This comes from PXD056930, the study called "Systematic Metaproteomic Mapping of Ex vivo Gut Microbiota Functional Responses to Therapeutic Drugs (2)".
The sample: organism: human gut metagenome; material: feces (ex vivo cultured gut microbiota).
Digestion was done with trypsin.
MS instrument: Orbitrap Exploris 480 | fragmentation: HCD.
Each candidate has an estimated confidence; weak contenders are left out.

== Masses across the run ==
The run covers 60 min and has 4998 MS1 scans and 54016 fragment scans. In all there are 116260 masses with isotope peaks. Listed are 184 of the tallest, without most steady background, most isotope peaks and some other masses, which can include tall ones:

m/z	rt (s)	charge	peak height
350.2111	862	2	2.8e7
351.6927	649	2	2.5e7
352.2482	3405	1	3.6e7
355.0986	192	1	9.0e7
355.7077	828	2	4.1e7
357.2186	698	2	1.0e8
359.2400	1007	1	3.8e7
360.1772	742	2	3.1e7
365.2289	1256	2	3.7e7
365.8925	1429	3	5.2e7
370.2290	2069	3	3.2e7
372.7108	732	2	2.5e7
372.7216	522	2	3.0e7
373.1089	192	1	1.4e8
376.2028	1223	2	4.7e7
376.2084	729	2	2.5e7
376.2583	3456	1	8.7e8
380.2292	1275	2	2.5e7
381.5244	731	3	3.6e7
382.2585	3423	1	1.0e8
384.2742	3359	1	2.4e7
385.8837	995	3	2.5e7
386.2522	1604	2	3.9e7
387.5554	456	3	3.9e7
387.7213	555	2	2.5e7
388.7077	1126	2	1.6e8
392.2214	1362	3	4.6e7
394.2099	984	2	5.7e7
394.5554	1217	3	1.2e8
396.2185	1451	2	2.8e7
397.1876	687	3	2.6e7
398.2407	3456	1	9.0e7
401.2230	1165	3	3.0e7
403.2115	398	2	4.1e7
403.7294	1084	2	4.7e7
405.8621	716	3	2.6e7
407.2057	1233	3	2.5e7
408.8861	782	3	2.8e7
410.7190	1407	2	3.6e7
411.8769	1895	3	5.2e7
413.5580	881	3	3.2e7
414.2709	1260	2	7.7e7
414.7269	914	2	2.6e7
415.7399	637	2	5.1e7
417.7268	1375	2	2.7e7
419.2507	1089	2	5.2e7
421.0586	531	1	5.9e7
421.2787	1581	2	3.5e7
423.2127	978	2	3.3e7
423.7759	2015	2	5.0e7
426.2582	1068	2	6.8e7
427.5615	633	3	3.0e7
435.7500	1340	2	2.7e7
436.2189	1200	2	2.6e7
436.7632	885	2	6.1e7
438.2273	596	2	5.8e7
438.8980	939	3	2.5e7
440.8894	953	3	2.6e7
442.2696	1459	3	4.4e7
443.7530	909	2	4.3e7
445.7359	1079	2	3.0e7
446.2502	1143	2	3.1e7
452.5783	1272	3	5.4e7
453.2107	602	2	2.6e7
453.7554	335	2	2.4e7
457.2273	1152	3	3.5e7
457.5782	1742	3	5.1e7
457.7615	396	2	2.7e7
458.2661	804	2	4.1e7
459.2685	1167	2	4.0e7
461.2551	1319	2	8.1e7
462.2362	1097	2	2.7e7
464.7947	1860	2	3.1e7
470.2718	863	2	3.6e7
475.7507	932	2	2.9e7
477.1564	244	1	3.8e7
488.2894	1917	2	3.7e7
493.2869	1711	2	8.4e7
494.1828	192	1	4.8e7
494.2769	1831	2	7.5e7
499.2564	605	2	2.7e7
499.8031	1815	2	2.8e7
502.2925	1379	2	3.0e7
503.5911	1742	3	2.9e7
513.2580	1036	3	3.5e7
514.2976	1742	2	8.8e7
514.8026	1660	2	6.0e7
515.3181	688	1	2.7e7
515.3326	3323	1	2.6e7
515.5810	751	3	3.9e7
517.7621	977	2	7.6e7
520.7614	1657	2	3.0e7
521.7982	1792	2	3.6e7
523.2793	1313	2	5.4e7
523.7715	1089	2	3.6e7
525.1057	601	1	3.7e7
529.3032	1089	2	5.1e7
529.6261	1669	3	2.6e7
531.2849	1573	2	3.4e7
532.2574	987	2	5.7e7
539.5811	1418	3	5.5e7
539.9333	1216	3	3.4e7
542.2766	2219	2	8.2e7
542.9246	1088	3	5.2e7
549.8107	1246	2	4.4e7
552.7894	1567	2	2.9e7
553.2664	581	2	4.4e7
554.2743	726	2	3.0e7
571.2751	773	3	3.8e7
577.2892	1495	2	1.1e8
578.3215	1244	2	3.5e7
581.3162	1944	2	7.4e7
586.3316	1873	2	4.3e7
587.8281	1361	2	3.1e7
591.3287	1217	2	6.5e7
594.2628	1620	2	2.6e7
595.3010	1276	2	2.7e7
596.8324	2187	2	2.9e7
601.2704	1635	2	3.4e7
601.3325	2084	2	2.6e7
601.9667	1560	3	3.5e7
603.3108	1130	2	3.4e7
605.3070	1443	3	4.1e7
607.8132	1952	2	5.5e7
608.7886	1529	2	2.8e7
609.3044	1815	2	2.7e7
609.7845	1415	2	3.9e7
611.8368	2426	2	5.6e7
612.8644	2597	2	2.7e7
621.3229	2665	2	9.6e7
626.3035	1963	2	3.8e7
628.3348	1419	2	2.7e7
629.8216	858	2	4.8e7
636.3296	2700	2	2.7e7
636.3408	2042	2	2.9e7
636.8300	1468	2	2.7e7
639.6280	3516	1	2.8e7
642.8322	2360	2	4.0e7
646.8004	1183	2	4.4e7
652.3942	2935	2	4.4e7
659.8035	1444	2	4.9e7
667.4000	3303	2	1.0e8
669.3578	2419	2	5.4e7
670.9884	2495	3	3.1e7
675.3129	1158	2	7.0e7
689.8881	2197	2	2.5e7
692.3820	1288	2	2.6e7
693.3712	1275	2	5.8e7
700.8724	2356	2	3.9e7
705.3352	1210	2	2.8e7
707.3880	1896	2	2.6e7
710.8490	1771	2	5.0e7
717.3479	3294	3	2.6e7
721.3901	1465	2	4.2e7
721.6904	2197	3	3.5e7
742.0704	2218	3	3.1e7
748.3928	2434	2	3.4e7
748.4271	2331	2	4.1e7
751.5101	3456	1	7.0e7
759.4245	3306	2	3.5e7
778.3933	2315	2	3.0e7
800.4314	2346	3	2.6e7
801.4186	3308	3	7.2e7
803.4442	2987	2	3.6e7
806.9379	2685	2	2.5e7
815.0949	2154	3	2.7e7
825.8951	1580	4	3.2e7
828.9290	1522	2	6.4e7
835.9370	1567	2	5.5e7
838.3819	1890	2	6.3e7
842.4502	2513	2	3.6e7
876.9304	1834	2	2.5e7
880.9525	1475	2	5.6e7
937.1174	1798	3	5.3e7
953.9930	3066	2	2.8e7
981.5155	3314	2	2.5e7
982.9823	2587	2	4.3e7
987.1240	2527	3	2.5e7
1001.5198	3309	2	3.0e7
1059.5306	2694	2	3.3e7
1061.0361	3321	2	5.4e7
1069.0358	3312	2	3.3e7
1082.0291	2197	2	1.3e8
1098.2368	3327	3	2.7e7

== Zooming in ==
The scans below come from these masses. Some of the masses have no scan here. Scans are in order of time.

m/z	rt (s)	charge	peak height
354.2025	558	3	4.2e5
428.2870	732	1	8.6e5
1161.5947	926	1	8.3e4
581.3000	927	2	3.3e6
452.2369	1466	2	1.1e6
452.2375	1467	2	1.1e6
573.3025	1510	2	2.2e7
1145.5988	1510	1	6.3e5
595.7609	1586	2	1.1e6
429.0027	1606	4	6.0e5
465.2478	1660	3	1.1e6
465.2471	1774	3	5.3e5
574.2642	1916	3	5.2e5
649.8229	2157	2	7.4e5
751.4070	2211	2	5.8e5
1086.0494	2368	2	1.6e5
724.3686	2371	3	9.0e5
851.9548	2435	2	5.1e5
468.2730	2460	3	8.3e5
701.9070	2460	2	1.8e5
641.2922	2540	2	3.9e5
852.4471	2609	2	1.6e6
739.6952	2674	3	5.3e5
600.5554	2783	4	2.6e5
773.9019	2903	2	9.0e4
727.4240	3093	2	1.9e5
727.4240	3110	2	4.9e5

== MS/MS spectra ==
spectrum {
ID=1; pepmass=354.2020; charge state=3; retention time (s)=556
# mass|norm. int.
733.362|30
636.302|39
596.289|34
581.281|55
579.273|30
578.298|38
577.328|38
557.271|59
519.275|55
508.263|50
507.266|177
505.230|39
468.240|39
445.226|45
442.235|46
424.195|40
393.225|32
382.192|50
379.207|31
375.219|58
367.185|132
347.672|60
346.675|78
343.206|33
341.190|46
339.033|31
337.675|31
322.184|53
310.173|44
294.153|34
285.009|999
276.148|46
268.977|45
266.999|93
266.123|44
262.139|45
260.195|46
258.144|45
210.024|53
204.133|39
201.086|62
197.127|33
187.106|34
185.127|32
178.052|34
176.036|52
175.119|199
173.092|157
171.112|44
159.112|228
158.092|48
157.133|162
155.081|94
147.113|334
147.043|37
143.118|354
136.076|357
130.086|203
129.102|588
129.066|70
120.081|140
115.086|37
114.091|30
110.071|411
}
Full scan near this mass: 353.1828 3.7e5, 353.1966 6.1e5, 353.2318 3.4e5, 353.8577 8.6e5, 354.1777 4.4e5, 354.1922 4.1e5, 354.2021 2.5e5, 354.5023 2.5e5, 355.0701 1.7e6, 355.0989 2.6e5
Explained peaks:
147.113 y1
204.133 y2
341.190 y3
346.675 y6(2+)
382.192 y7(2+)
185.127 b2
129.102 y1-18
130.086 y1-17
187.106 y2-17
157.133 a2
322.184 internal-IAH
110.071 Imm-H
ID: AIIAHVDHGK (0.98)

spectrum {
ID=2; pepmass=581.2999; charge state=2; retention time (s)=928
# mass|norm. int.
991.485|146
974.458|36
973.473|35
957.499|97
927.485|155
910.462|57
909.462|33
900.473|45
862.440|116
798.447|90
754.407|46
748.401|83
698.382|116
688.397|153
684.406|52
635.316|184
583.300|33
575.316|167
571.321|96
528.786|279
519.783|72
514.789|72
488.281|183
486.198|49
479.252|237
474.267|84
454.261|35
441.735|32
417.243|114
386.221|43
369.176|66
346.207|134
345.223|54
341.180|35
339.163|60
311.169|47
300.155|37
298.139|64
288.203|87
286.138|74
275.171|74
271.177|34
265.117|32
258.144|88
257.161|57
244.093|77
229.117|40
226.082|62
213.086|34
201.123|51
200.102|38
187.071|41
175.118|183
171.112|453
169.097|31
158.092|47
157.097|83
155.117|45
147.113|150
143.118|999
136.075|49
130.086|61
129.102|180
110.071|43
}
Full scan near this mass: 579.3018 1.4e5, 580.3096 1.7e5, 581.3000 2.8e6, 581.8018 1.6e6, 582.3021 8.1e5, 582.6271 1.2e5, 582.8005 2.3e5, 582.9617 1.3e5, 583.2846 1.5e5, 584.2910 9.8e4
Explained peaks:
147.113 y1
275.171 y2
346.207 y3
417.243 y4
488.281 y5
635.316 y6
748.401 y7
862.440 y8
991.485 y9
171.112 b2
300.155 b3
129.102 y1-18
130.086 y1-17
257.161 y2-18
258.144 y2-17
571.321 y6-64
684.406 y7-64
798.447 y8-64
927.485 y9-64
973.473 y9-18
974.458 y9-17
143.118 a2
200.102 internal-AQ
201.123 internal-VE-28
226.082 internal-EN-18
229.117 internal-VE
244.093 internal-EN
ID: AVENLM[Oxidation]AAAQK (0.99)

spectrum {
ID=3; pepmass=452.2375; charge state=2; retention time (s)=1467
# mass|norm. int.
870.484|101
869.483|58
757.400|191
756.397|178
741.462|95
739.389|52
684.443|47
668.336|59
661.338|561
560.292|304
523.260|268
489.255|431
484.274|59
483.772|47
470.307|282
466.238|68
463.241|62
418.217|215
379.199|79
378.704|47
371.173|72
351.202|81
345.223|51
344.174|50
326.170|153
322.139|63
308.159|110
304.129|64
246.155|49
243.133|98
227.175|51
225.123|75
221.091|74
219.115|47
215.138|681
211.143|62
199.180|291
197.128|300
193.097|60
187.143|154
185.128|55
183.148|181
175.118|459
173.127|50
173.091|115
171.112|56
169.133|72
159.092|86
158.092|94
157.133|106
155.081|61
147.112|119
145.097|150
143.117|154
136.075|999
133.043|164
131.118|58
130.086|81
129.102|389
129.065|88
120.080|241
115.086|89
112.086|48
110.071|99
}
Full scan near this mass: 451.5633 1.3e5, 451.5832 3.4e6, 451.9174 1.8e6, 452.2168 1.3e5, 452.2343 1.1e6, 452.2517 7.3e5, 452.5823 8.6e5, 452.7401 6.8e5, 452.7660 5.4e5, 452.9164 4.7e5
Explained peaks:
175.118 y1
418.217 y3
489.255 y4
560.292 y5
661.338 y6
243.133 b2
158.092 y1-17
344.174 y2-17
757.400 y7-17
379.199 y7-17(2+)
225.123 b2-18
326.170 b3-18
215.138 a2
112.086 Imm-R-17
159.092 Imm-W
ID: EITAAGWR (0.99)

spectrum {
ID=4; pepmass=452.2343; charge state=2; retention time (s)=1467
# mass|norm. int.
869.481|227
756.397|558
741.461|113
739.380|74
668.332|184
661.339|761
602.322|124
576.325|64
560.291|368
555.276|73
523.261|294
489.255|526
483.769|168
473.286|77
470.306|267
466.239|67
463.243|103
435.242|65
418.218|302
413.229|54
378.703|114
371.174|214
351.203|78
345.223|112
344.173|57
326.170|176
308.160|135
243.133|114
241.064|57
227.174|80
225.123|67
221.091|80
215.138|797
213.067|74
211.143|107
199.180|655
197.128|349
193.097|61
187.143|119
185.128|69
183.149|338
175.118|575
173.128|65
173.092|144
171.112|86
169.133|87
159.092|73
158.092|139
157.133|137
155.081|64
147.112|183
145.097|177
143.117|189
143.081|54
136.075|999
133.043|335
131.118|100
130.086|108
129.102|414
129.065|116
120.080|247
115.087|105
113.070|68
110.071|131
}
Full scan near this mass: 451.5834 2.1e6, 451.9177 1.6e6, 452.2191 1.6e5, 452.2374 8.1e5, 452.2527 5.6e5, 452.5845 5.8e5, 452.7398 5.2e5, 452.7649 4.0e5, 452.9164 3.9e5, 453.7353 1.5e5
The same precursor as scan 3 and at about the same time. The peaks in common include scan 3's b2, y1, y3, y4, y5 and y6.
Explained peaks:
175.118 y1
418.218 y3
489.255 y4
560.291 y5
661.339 y6
243.133 b2
158.092 y1-17
344.173 y2-17
225.123 b2-18
326.170 b3-18
215.138 a2
159.092 Imm-W
ID: EITAAGWR (0.90)

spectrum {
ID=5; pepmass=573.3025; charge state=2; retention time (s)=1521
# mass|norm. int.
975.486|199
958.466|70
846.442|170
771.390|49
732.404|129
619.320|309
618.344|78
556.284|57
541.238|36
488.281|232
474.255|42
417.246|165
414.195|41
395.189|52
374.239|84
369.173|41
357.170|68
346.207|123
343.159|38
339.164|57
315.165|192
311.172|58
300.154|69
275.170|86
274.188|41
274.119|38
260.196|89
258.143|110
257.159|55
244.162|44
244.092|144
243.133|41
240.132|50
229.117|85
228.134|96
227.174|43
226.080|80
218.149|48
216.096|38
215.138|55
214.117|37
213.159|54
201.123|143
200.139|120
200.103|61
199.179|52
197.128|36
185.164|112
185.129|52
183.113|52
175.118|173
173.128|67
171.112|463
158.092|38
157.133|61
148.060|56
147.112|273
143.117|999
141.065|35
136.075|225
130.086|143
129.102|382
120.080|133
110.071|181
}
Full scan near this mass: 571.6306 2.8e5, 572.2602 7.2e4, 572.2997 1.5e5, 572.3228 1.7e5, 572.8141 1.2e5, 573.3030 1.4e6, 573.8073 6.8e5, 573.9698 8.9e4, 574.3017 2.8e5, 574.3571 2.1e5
Compared with scan 2, the neutral mass is about 15.99 Da lighter. Recurring here: that scan's b2, b3, y1, y2, y3, y4 and y5. Moved by the same mass: that scan's y6 to 619.320, y7 to 732.404, y8 to 846.442, y9 to 975.486.
Explained peaks:
147.112 y1
275.170 y2
346.207 y3
417.246 y4
488.281 y5
619.320 y6
732.404 y7
846.442 y8
975.486 y9
171.112 b2
300.154 b3
414.195 b4
129.102 y1-18
130.086 y1-17
257.159 y2-18
258.143 y2-17
958.466 y9-17
143.117 a2
200.103 internal-AQ
200.139 internal-NL-28
201.123 internal-VE-28
214.117 internal-AAA
216.096 internal-EN-28
226.080 internal-EN-18
228.134 internal-NL
229.117 internal-VE
244.092 internal-EN
274.119 internal-MAA
343.159 internal-VEN
ID: AVENLMAAAQK (0.99)

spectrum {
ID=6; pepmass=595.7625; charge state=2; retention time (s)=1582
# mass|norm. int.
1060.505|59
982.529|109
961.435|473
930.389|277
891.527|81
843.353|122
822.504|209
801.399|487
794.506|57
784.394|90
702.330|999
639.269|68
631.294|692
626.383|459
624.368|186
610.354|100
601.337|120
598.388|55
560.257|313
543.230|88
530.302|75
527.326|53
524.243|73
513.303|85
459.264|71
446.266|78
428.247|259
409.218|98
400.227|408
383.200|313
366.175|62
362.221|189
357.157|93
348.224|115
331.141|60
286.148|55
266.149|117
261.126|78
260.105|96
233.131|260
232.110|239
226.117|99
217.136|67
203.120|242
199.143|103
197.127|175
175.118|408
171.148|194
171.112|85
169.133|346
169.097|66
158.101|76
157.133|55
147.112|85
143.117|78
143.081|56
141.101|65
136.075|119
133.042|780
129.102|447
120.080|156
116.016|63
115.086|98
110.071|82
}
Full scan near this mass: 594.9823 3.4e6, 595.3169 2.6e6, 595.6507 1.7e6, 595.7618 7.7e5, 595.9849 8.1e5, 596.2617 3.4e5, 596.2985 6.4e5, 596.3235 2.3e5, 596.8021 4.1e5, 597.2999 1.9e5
Explained peaks:
175.118 y1
409.218 y3
524.243 y4
639.269 y5
843.353 y7
930.389 y8
261.126 b2
197.127 b2-64
233.131 a2
120.080 Imm-F
ID: M[Oxidation]LSGFDDSFR (0.55); alternatively M[Oxidation]LSGFDDAYR (0.30)
More than one peptide fits the precursor and some of the fragments.

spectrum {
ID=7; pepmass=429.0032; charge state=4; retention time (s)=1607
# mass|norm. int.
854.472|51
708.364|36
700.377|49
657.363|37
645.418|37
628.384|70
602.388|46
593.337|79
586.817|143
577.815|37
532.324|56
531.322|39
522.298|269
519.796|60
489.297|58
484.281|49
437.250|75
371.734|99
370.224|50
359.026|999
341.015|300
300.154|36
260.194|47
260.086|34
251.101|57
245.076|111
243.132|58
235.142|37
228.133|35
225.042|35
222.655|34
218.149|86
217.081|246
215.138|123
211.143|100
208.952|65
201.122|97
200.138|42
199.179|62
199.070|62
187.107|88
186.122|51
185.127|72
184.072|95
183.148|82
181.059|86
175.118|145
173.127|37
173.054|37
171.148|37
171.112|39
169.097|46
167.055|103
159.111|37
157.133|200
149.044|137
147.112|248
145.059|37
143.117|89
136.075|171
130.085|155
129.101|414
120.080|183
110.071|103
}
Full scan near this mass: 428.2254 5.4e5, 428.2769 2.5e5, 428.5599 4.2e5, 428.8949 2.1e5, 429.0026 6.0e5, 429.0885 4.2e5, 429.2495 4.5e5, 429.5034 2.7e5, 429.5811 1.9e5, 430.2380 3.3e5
Explained peaks:
147.112 y1
260.194 y2
628.384 y12(2+)
129.101 y1-18
130.085 y1-17
187.107 a2
ID: VDGSVGKLQADKIAALK (0.60)

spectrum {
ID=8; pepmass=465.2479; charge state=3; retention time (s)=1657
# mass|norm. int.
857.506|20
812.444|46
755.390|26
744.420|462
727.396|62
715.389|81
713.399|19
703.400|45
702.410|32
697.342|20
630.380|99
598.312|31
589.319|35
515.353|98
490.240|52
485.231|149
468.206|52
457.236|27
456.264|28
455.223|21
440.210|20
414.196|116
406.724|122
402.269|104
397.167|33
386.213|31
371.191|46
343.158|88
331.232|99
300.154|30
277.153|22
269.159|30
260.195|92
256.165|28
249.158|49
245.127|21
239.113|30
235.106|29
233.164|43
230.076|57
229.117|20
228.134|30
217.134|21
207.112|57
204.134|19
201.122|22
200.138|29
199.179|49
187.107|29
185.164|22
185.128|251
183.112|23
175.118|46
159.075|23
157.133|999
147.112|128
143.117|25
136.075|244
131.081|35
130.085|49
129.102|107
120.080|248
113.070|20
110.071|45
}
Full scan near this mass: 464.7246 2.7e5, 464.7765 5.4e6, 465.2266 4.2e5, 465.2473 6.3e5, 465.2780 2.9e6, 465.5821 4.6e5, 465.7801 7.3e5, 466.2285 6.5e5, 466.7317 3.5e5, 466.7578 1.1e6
Explained peaks:
175.118 y1
490.240 y4
715.389 y6
812.444 y7
406.724 y7(2+)
159.075 b2
131.081 a2
120.080 Imm-F
136.075 Imm-Y
ID: GTYIFPPKPSMR (0.90)
Looks chimeric with: ALNDLAAIK, charge 2, m/z 464.78; its peaks: y1 147.112, b2 185.128, y2 260.195, y3 331.232, y4 402.269, b4 414.196, y5 515.353, b6 598.312, y6 630.380, y7 744.420, y8 857.506

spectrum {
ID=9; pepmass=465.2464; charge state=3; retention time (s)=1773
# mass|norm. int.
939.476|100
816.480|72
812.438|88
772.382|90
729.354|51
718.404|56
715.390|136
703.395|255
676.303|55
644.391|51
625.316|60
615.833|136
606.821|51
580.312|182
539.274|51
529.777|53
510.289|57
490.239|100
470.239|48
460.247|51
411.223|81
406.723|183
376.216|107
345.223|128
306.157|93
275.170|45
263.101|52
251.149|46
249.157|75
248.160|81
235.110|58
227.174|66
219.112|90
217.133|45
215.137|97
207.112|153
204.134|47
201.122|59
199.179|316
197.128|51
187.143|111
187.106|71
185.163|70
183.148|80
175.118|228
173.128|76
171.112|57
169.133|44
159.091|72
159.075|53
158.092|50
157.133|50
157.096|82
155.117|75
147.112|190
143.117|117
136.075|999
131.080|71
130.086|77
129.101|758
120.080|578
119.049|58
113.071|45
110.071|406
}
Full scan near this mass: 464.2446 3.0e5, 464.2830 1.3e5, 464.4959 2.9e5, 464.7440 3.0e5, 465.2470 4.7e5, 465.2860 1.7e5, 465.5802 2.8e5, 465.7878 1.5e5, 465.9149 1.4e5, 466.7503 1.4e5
Same precursor as scan 8, but 2 min later. Recurring here: scan 8's b2, y1, y4, y6, y7 and y7(2+).
Explained peaks:
175.118 y1
306.157 y2
490.239 y4
715.390 y6
812.438 y7
406.723 y7(2+)
159.075 b2
158.092 y1-17
131.080 a2
120.080 Imm-F
136.075 Imm-Y
ID: GTYIFPPKPSMR (0.85); alternatively YATLRLPSGEMR (0.05)
More than one peptide fits the precursor and some of the fragments.

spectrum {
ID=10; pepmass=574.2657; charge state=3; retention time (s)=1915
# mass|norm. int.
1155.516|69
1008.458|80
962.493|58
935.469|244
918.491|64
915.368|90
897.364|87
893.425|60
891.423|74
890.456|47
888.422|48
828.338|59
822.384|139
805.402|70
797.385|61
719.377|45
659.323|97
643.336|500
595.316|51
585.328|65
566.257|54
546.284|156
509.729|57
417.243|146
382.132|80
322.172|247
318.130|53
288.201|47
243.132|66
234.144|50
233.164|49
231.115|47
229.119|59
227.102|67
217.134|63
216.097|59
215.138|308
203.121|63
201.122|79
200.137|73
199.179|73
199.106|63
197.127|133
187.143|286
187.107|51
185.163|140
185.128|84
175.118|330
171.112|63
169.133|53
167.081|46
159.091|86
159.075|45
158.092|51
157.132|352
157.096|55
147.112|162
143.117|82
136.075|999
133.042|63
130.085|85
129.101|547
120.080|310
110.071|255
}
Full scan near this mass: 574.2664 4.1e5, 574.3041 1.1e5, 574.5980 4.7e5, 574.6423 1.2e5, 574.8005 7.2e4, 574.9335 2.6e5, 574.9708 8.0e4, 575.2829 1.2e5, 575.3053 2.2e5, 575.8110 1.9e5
Explained peaks:
175.118 y1
417.243 y3
546.284 y4
643.336 y5
322.172 y5(2+)
893.425 y7
1008.458 y8
1155.516 y9
185.128 b2
566.257 b5
828.338 b7
915.368 b8
158.092 y1-17
897.364 b8-18
157.132 a2
199.106 internal-PE-28
215.138 internal-IE-28
227.102 internal-PE
243.132 internal-IE
382.132 internal-EDH
110.071 Imm-H
120.080 Imm-F
136.075 Imm-Y
ID: AIEDHFDSYPELER (0.99)

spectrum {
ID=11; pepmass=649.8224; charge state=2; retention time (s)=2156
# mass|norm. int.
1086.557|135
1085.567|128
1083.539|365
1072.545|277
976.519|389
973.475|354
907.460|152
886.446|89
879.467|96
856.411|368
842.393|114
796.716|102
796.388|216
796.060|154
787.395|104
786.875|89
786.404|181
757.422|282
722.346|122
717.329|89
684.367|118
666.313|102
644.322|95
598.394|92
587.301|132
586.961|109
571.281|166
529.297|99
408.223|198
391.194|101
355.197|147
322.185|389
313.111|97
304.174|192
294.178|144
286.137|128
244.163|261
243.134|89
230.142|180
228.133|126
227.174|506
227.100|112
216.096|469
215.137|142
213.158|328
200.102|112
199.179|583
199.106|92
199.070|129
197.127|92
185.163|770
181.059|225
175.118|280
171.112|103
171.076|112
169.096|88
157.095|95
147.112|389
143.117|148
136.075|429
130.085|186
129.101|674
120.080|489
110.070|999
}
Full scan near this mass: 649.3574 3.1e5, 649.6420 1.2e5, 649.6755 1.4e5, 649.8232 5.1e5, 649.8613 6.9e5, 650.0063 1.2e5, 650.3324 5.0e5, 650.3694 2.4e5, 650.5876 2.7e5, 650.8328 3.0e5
Explained peaks:
147.112 y1
294.178 y2
408.223 y3
571.281 y4
684.367 y5
856.411 y7
1083.539 y10
216.096 b2
129.101 y1-18
130.085 y1-17
391.194 y3-17
199.070 b2-17
313.111 b4-17
228.133 internal-GGI
286.137 internal-IGD
120.080 Imm-F
136.075 Imm-Y
ID: SQGGIGDLYNFK (0.99)

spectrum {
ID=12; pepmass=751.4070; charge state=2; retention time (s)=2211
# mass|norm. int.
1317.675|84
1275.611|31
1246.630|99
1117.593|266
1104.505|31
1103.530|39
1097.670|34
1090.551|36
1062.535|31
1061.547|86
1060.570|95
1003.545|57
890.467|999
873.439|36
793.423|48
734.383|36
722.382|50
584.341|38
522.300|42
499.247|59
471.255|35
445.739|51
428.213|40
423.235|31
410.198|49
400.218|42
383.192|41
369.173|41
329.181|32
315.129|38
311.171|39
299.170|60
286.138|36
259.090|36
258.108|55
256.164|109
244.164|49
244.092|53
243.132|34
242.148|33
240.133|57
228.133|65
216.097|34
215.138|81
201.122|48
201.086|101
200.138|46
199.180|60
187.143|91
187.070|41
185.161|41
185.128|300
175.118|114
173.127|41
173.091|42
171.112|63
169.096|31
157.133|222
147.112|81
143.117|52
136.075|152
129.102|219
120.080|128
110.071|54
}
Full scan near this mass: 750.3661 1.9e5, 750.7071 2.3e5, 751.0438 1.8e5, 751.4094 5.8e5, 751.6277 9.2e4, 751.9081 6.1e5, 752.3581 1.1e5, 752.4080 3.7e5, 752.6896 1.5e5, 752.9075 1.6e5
Explained peaks:
175.118 y1
423.235 y3
522.300 y4
722.382 y6
793.423 y7
890.467 y8
445.739 y8(2+)
1003.545 y9
1060.570 y10
1117.593 y11
1246.630 y12
1317.675 y13
185.128 b2
256.164 b3
499.247 b6
873.439 y8-17
1061.547 b12-18
157.133 a2
471.255 a6
143.117 internal-GL-28
169.096 internal-PA
171.112 internal-GL
173.091 internal-AE-28
173.127 internal-VT-28
187.070 internal-EG
201.086 internal-AE
201.122 internal-VT
228.133 internal-GGL
240.133 internal-PAA
244.092 internal-EGG
258.108 internal-AEG
315.129 internal-AEGG
369.173 internal-PAAE
120.080 Imm-F
ID: ALAEGGLPAAEVTFR (0.99)

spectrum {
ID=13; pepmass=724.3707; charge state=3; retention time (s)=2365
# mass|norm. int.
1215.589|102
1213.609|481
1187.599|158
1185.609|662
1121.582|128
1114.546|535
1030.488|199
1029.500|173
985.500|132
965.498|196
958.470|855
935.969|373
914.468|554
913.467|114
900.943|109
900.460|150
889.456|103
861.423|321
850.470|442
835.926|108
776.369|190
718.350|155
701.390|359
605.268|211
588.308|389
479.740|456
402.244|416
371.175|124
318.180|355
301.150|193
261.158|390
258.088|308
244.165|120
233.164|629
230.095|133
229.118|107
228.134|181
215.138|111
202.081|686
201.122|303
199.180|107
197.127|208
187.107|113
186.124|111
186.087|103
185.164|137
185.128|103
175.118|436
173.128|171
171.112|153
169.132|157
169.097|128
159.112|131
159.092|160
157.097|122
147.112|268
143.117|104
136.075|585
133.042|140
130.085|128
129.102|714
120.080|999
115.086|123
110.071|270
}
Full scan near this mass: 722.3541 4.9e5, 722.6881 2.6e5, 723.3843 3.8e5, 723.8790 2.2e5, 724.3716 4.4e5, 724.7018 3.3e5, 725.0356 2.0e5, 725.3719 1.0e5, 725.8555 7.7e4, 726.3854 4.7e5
Explained peaks:
175.118 y1
402.244 y4
588.308 y6
701.390 y7
861.423 y8
958.470 y9
479.740 y9(2+)
835.926 y16(2+)
900.460 y17(2+)
935.969 y18(2+)
985.500 y19(2+)
202.081 b2
301.150 b3
1114.546 b11
1213.609 b12
1185.609 a12
228.134 internal-GGI
371.175 internal-PC[Carbamidomethyl]I
133.042 Imm-C(cam)
ID: SNVAEALRDTGVPC[Carbamidomethyl]IADGGIR (0.99)

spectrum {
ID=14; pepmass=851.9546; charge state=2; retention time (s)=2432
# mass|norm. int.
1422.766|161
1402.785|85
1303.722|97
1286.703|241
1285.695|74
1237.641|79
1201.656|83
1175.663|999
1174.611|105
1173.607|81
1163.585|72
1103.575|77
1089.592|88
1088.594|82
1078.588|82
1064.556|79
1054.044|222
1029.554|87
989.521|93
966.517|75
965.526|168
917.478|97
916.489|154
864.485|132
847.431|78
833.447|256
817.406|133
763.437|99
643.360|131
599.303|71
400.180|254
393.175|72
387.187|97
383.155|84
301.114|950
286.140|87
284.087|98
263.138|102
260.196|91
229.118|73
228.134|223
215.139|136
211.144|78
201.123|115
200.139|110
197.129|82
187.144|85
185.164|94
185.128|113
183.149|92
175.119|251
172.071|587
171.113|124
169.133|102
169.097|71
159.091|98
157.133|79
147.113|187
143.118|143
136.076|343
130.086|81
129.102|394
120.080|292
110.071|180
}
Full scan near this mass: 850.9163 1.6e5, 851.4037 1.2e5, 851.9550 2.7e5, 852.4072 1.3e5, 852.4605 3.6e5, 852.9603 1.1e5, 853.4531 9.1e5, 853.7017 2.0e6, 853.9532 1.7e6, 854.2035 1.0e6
Explained peaks:
147.113 y1
260.196 y2
763.437 y7
864.485 y8
965.526 y9
1175.663 y11
1303.722 y12
1402.785 y13
172.071 b2
301.114 b3
400.180 b4
129.102 y1-18
130.086 y1-17
1286.703 y12-17
643.360 y12-18(2+)
284.087 b3-17
383.155 b4-17
143.118 internal-AV-28
171.113 internal-AV
183.149 internal-PL-28
187.144 internal-LT-28
197.129 internal-LT-18
200.139 internal-VQ-28
201.123 internal-EV-28
211.144 internal-PL
215.139 internal-LT
228.134 internal-VQ
229.118 internal-EV
286.140 internal-GEV
599.303 internal-PLTTGE
120.080 Imm-F
ID: NGEVQPLTTGEFAVLK (0.99)

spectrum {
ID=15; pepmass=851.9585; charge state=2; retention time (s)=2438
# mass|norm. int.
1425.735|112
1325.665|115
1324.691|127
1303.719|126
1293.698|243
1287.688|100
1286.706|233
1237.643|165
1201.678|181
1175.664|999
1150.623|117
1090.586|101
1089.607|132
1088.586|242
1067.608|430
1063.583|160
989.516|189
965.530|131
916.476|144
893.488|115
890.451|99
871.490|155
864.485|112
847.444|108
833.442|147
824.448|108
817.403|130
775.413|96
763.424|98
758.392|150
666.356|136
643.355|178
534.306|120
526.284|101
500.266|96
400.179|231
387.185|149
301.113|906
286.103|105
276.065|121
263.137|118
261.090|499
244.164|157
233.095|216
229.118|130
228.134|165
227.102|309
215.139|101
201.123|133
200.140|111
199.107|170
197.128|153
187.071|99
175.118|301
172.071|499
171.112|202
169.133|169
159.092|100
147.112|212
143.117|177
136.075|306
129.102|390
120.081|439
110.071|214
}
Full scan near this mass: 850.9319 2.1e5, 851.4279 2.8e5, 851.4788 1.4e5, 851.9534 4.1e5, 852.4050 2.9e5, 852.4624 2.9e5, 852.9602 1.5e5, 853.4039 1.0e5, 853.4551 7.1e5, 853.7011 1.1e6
The same precursor as scan 14 and at about the same time. The peaks in common include scan 14's b3, b4, y1, y7, y8, y9, y11 and y12.
Explained peaks:
147.112 y1
763.424 y7
864.485 y8
965.530 y9
1175.664 y11
1303.719 y12
172.071 b2
301.113 b3
400.179 b4
129.102 y1-18
847.444 y8-17
1286.706 y12-17
643.355 y12-18(2+)
120.081 Imm-F
ID: NGEVQPLTTGEFAVLK (0.99)

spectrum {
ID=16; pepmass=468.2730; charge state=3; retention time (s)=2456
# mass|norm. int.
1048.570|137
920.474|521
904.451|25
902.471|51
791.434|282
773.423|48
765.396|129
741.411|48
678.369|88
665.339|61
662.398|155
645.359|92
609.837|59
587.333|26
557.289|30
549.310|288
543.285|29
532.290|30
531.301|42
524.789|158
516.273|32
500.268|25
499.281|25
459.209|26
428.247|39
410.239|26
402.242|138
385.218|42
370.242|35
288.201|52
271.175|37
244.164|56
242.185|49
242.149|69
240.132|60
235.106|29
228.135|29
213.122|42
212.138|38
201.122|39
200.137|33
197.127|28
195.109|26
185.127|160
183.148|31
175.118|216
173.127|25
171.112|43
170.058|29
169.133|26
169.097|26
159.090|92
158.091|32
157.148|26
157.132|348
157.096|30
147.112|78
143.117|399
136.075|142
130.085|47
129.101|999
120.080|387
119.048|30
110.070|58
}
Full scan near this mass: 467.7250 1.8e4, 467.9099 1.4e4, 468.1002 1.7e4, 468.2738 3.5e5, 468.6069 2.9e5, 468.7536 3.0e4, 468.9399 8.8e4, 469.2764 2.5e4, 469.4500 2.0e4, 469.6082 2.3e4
Explained peaks:
175.118 y1
288.201 y2
402.242 y3
549.310 y4
662.398 y5
791.434 y6
920.474 y7
1048.570 y8
524.789 y8(2+)
609.837 y10(2+)
645.359 y11(2+)
185.127 b2
242.149 b3
741.411 b7
158.091 y1-17
271.175 y2-17
385.218 y3-17
531.301 y4-18
532.290 y4-17
773.423 y6-18
902.471 y7-18
516.273 y8-17(2+)
157.132 a2
143.117 internal-GL-28
171.112 internal-GL
200.137 internal-NL-28
228.135 internal-NL
242.185 internal-LK
370.242 internal-AGLK
428.247 internal-GLKE
500.268 internal-LKEE
120.080 Imm-F
ID: LAGLKEELFNLR (0.99)

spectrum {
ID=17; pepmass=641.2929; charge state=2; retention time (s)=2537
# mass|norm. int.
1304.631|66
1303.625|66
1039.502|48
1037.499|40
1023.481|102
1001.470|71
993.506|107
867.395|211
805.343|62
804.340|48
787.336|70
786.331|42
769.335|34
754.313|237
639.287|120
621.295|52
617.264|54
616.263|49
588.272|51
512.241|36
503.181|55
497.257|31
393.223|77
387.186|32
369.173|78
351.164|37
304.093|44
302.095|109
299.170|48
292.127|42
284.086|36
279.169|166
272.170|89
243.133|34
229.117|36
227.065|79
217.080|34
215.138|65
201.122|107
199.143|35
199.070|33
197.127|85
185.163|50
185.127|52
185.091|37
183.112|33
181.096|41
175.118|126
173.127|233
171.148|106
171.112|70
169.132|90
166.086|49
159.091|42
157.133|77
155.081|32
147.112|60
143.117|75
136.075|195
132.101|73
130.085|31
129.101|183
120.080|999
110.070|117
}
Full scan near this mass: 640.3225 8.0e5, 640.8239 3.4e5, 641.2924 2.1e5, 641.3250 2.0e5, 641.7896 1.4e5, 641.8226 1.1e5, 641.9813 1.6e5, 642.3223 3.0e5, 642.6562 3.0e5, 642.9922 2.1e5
Explained peaks:
175.118 y1
393.223 y3
639.287 y5
754.313 y6
867.395 y7
1037.499 y9
302.095 b3
227.065 b2-18
284.086 b3-18
217.080 a2
120.080 Imm-F
ID: EDGLIDMDAFR (0.99)

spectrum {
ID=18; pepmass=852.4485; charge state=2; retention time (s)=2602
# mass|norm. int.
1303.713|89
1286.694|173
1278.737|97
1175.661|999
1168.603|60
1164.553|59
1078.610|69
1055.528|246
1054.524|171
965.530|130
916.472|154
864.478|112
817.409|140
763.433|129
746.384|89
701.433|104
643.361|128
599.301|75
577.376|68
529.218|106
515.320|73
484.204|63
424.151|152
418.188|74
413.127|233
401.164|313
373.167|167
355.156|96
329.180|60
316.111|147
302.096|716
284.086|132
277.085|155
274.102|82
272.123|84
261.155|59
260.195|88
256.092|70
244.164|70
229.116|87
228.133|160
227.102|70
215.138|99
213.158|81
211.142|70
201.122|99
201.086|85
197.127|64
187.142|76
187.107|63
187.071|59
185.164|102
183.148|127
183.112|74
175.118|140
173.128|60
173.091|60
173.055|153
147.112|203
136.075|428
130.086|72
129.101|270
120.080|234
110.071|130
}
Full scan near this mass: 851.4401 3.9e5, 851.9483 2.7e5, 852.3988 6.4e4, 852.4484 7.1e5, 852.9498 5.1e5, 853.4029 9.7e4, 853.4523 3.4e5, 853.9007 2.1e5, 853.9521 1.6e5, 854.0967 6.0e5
Against scan 15, the neutral mass is about 0.98 Da heavier. Recurring here: scan 15's y1, y7, y8, y9, y11 and y12. Shifted by that mass: that scan's b2 to 173.055, b3 to 302.096, b4 to 401.164.
Explained peaks:
147.112 y1
260.195 y2
763.433 y7
864.478 y8
965.530 y9
1078.610 y10
1175.661 y11
1303.713 y12
173.055 b2
302.096 b3
401.164 b4
529.218 b5
129.101 y1-18
130.086 y1-17
1286.694 y12-17
643.361 y12-18(2+)
284.086 b3-18
274.102 a3
373.167 a4
183.148 internal-PL-28
185.164 internal-VL-28
187.071 internal-GE
187.142 internal-LT-28
197.127 internal-LT-18
201.122 internal-EV-28
211.142 internal-PL
213.158 internal-VL
215.138 internal-LT
228.133 internal-VQ
229.116 internal-EV
599.301 internal-PLTTGE
120.080 Imm-F
ID: N[Deamidated]GEVQPLTTGEFAVLK (0.98)

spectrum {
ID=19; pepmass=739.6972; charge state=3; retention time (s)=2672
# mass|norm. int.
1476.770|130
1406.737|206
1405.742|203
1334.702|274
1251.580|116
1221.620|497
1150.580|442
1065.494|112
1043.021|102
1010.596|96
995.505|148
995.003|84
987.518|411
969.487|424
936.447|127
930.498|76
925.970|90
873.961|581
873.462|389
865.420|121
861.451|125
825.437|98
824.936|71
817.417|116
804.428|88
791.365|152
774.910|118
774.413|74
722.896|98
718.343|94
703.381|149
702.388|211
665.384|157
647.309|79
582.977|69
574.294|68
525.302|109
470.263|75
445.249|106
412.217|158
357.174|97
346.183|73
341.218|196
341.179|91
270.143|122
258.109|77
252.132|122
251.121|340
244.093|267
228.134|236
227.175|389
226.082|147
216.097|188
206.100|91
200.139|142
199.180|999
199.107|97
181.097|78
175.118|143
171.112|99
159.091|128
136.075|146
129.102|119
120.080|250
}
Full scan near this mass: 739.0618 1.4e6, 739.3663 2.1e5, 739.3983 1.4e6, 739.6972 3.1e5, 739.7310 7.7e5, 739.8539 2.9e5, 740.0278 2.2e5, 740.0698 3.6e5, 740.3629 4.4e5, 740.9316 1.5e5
Explained peaks:
175.118 y1
665.384 y12(2+)
722.896 y13(2+)
804.428 y14(2+)
861.451 y15(2+)
925.970 y16(2+)
969.487 y17(2+)
1043.021 y18(2+)
251.121 a2
120.080 Imm-F
136.075 Imm-Y
ID: MFSENYDYAERPAALILGR selected as M+1 (0.99)

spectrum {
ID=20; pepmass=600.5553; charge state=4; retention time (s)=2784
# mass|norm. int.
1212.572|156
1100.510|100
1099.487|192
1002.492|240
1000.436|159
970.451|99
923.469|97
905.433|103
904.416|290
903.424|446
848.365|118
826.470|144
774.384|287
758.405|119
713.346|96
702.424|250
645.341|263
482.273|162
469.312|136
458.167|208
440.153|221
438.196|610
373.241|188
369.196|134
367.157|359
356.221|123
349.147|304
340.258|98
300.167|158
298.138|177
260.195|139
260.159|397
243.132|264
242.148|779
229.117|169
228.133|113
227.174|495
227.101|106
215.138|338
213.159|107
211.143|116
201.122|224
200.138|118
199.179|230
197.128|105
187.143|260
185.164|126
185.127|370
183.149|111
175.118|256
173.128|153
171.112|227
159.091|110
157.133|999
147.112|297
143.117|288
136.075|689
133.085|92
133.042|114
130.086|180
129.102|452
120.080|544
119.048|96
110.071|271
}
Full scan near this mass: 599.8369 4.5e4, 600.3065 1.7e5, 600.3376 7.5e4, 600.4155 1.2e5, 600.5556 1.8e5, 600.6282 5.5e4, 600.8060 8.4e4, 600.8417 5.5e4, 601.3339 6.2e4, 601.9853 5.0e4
Explained peaks:
175.118 y1
369.196 y3
645.341 y5
774.384 y6
903.424 y7
1002.492 y8
185.127 b2
157.133 a2
228.133 internal-AGV
110.071 Imm-H
136.075 Imm-Y
ID: ALEDAAGVRGDEVLVEEYIHGR selected as M+1 (0.90)

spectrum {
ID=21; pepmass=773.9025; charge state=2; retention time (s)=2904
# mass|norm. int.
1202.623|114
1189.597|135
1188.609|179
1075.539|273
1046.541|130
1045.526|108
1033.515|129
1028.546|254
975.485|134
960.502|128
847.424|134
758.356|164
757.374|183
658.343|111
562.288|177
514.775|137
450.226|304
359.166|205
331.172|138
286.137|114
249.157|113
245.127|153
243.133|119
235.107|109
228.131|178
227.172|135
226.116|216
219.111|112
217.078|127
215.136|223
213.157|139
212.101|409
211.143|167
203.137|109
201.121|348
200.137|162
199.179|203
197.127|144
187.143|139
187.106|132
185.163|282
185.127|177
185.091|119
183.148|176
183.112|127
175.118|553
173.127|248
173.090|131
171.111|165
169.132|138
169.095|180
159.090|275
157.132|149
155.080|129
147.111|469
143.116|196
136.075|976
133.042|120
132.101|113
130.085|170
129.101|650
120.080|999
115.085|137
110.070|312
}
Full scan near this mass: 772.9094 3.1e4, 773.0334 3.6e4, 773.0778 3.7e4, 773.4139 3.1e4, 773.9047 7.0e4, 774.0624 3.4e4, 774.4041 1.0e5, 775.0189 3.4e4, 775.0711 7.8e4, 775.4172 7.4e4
Explained peaks: none
ID: unassigned

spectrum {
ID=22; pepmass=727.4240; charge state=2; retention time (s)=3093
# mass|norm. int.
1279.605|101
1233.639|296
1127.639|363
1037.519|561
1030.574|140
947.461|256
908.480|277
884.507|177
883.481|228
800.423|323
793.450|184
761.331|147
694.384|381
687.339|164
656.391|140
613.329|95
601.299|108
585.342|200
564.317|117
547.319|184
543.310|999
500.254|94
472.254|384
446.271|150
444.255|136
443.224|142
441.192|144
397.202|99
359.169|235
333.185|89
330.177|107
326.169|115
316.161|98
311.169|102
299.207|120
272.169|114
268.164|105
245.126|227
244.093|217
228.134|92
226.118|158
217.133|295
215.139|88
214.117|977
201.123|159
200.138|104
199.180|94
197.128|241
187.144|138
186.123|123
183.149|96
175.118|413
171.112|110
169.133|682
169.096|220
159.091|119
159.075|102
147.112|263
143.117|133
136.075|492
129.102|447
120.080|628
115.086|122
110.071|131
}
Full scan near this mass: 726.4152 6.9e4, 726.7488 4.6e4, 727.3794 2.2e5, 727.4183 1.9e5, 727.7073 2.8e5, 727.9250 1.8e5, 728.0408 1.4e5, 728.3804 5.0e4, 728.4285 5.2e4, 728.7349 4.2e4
Explained peaks:
147.112 y1
543.310 y5
656.391 y6
1030.574 y9
1127.639 y10
564.317 y10(2+)
214.117 b3
129.102 y1-18
186.123 a3
268.164 internal-PAV
359.169 internal-PFN
397.202 internal-PAVE
472.254 internal-IPFN
120.080 Imm-F
ID: GGVIPFNLIPAVEK (0.90)

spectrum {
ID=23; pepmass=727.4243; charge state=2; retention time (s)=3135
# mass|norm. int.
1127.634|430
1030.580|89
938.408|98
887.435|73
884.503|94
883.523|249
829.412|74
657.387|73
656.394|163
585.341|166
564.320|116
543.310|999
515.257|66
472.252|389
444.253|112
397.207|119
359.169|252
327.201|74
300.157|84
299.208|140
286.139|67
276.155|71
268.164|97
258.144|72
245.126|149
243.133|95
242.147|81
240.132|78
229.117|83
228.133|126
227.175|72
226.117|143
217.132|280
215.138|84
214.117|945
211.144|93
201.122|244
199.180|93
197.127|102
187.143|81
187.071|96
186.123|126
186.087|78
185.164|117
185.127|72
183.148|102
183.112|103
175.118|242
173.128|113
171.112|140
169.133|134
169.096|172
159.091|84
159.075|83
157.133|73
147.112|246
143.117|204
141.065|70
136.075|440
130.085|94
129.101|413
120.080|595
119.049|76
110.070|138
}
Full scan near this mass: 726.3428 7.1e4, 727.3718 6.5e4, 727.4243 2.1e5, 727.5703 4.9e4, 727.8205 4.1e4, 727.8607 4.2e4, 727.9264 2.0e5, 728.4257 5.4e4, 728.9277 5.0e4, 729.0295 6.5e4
Same precursor as scan 22. Shared peaks include that scan's b3, y1, y5, y6, y9, y10 and y10(2+).
Explained peaks:
147.112 y1
276.155 y2
543.310 y5
656.394 y6
883.523 y8
1030.580 y9
1127.634 y10
564.320 y10(2+)
214.117 b3
327.201 b4
129.101 y1-18
130.085 y1-17
258.144 y2-18
186.123 a3
299.208 a4
268.164 internal-PAV
359.169 internal-PFN
397.207 internal-PAVE
472.252 internal-IPFN
120.080 Imm-F
ID: GGVIPFNLIPAVEK (0.99)

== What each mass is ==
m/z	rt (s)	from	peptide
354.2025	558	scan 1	AIIAHVDHGK
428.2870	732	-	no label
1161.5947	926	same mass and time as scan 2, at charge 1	AVENLM[Oxidation]AAAQK
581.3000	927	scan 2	AVENLM[Oxidation]AAAQK
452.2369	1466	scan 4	EITAAGWR
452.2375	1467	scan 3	EITAAGWR
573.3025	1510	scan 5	AVENLMAAAQK
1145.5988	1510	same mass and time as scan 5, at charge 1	AVENLMAAAQK
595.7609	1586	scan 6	M[Oxidation]LSGFDDSFR (uncertain)
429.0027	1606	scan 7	VDGSVGKLQADKIAALK (uncertain)
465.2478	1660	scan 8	GTYIFPPKPSMR
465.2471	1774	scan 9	GTYIFPPKPSMR
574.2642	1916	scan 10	AIEDHFDSYPELER
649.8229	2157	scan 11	SQGGIGDLYNFK
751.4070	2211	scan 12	ALAEGGLPAAEVTFR
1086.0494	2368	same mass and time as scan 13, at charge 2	SNVAEALRDTGVPC[Carbamidomethyl]IADGGIR
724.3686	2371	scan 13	SNVAEALRDTGVPC[Carbamidomethyl]IADGGIR
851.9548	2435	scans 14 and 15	NGEVQPLTTGEFAVLK
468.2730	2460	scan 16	LAGLKEELFNLR
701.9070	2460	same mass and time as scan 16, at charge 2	LAGLKEELFNLR
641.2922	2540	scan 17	EDGLIDMDAFR
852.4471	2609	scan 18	N[Deamidated]GEVQPLTTGEFAVLK
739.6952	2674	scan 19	MFSENYDYAERPAALILGR selected as M+1
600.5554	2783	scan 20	ALEDAAGVRGDEVLVEEYIHGR selected as M+1
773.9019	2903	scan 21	no label
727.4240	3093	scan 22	GGVIPFNLIPAVEK
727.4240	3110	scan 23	GGVIPFNLIPAVEK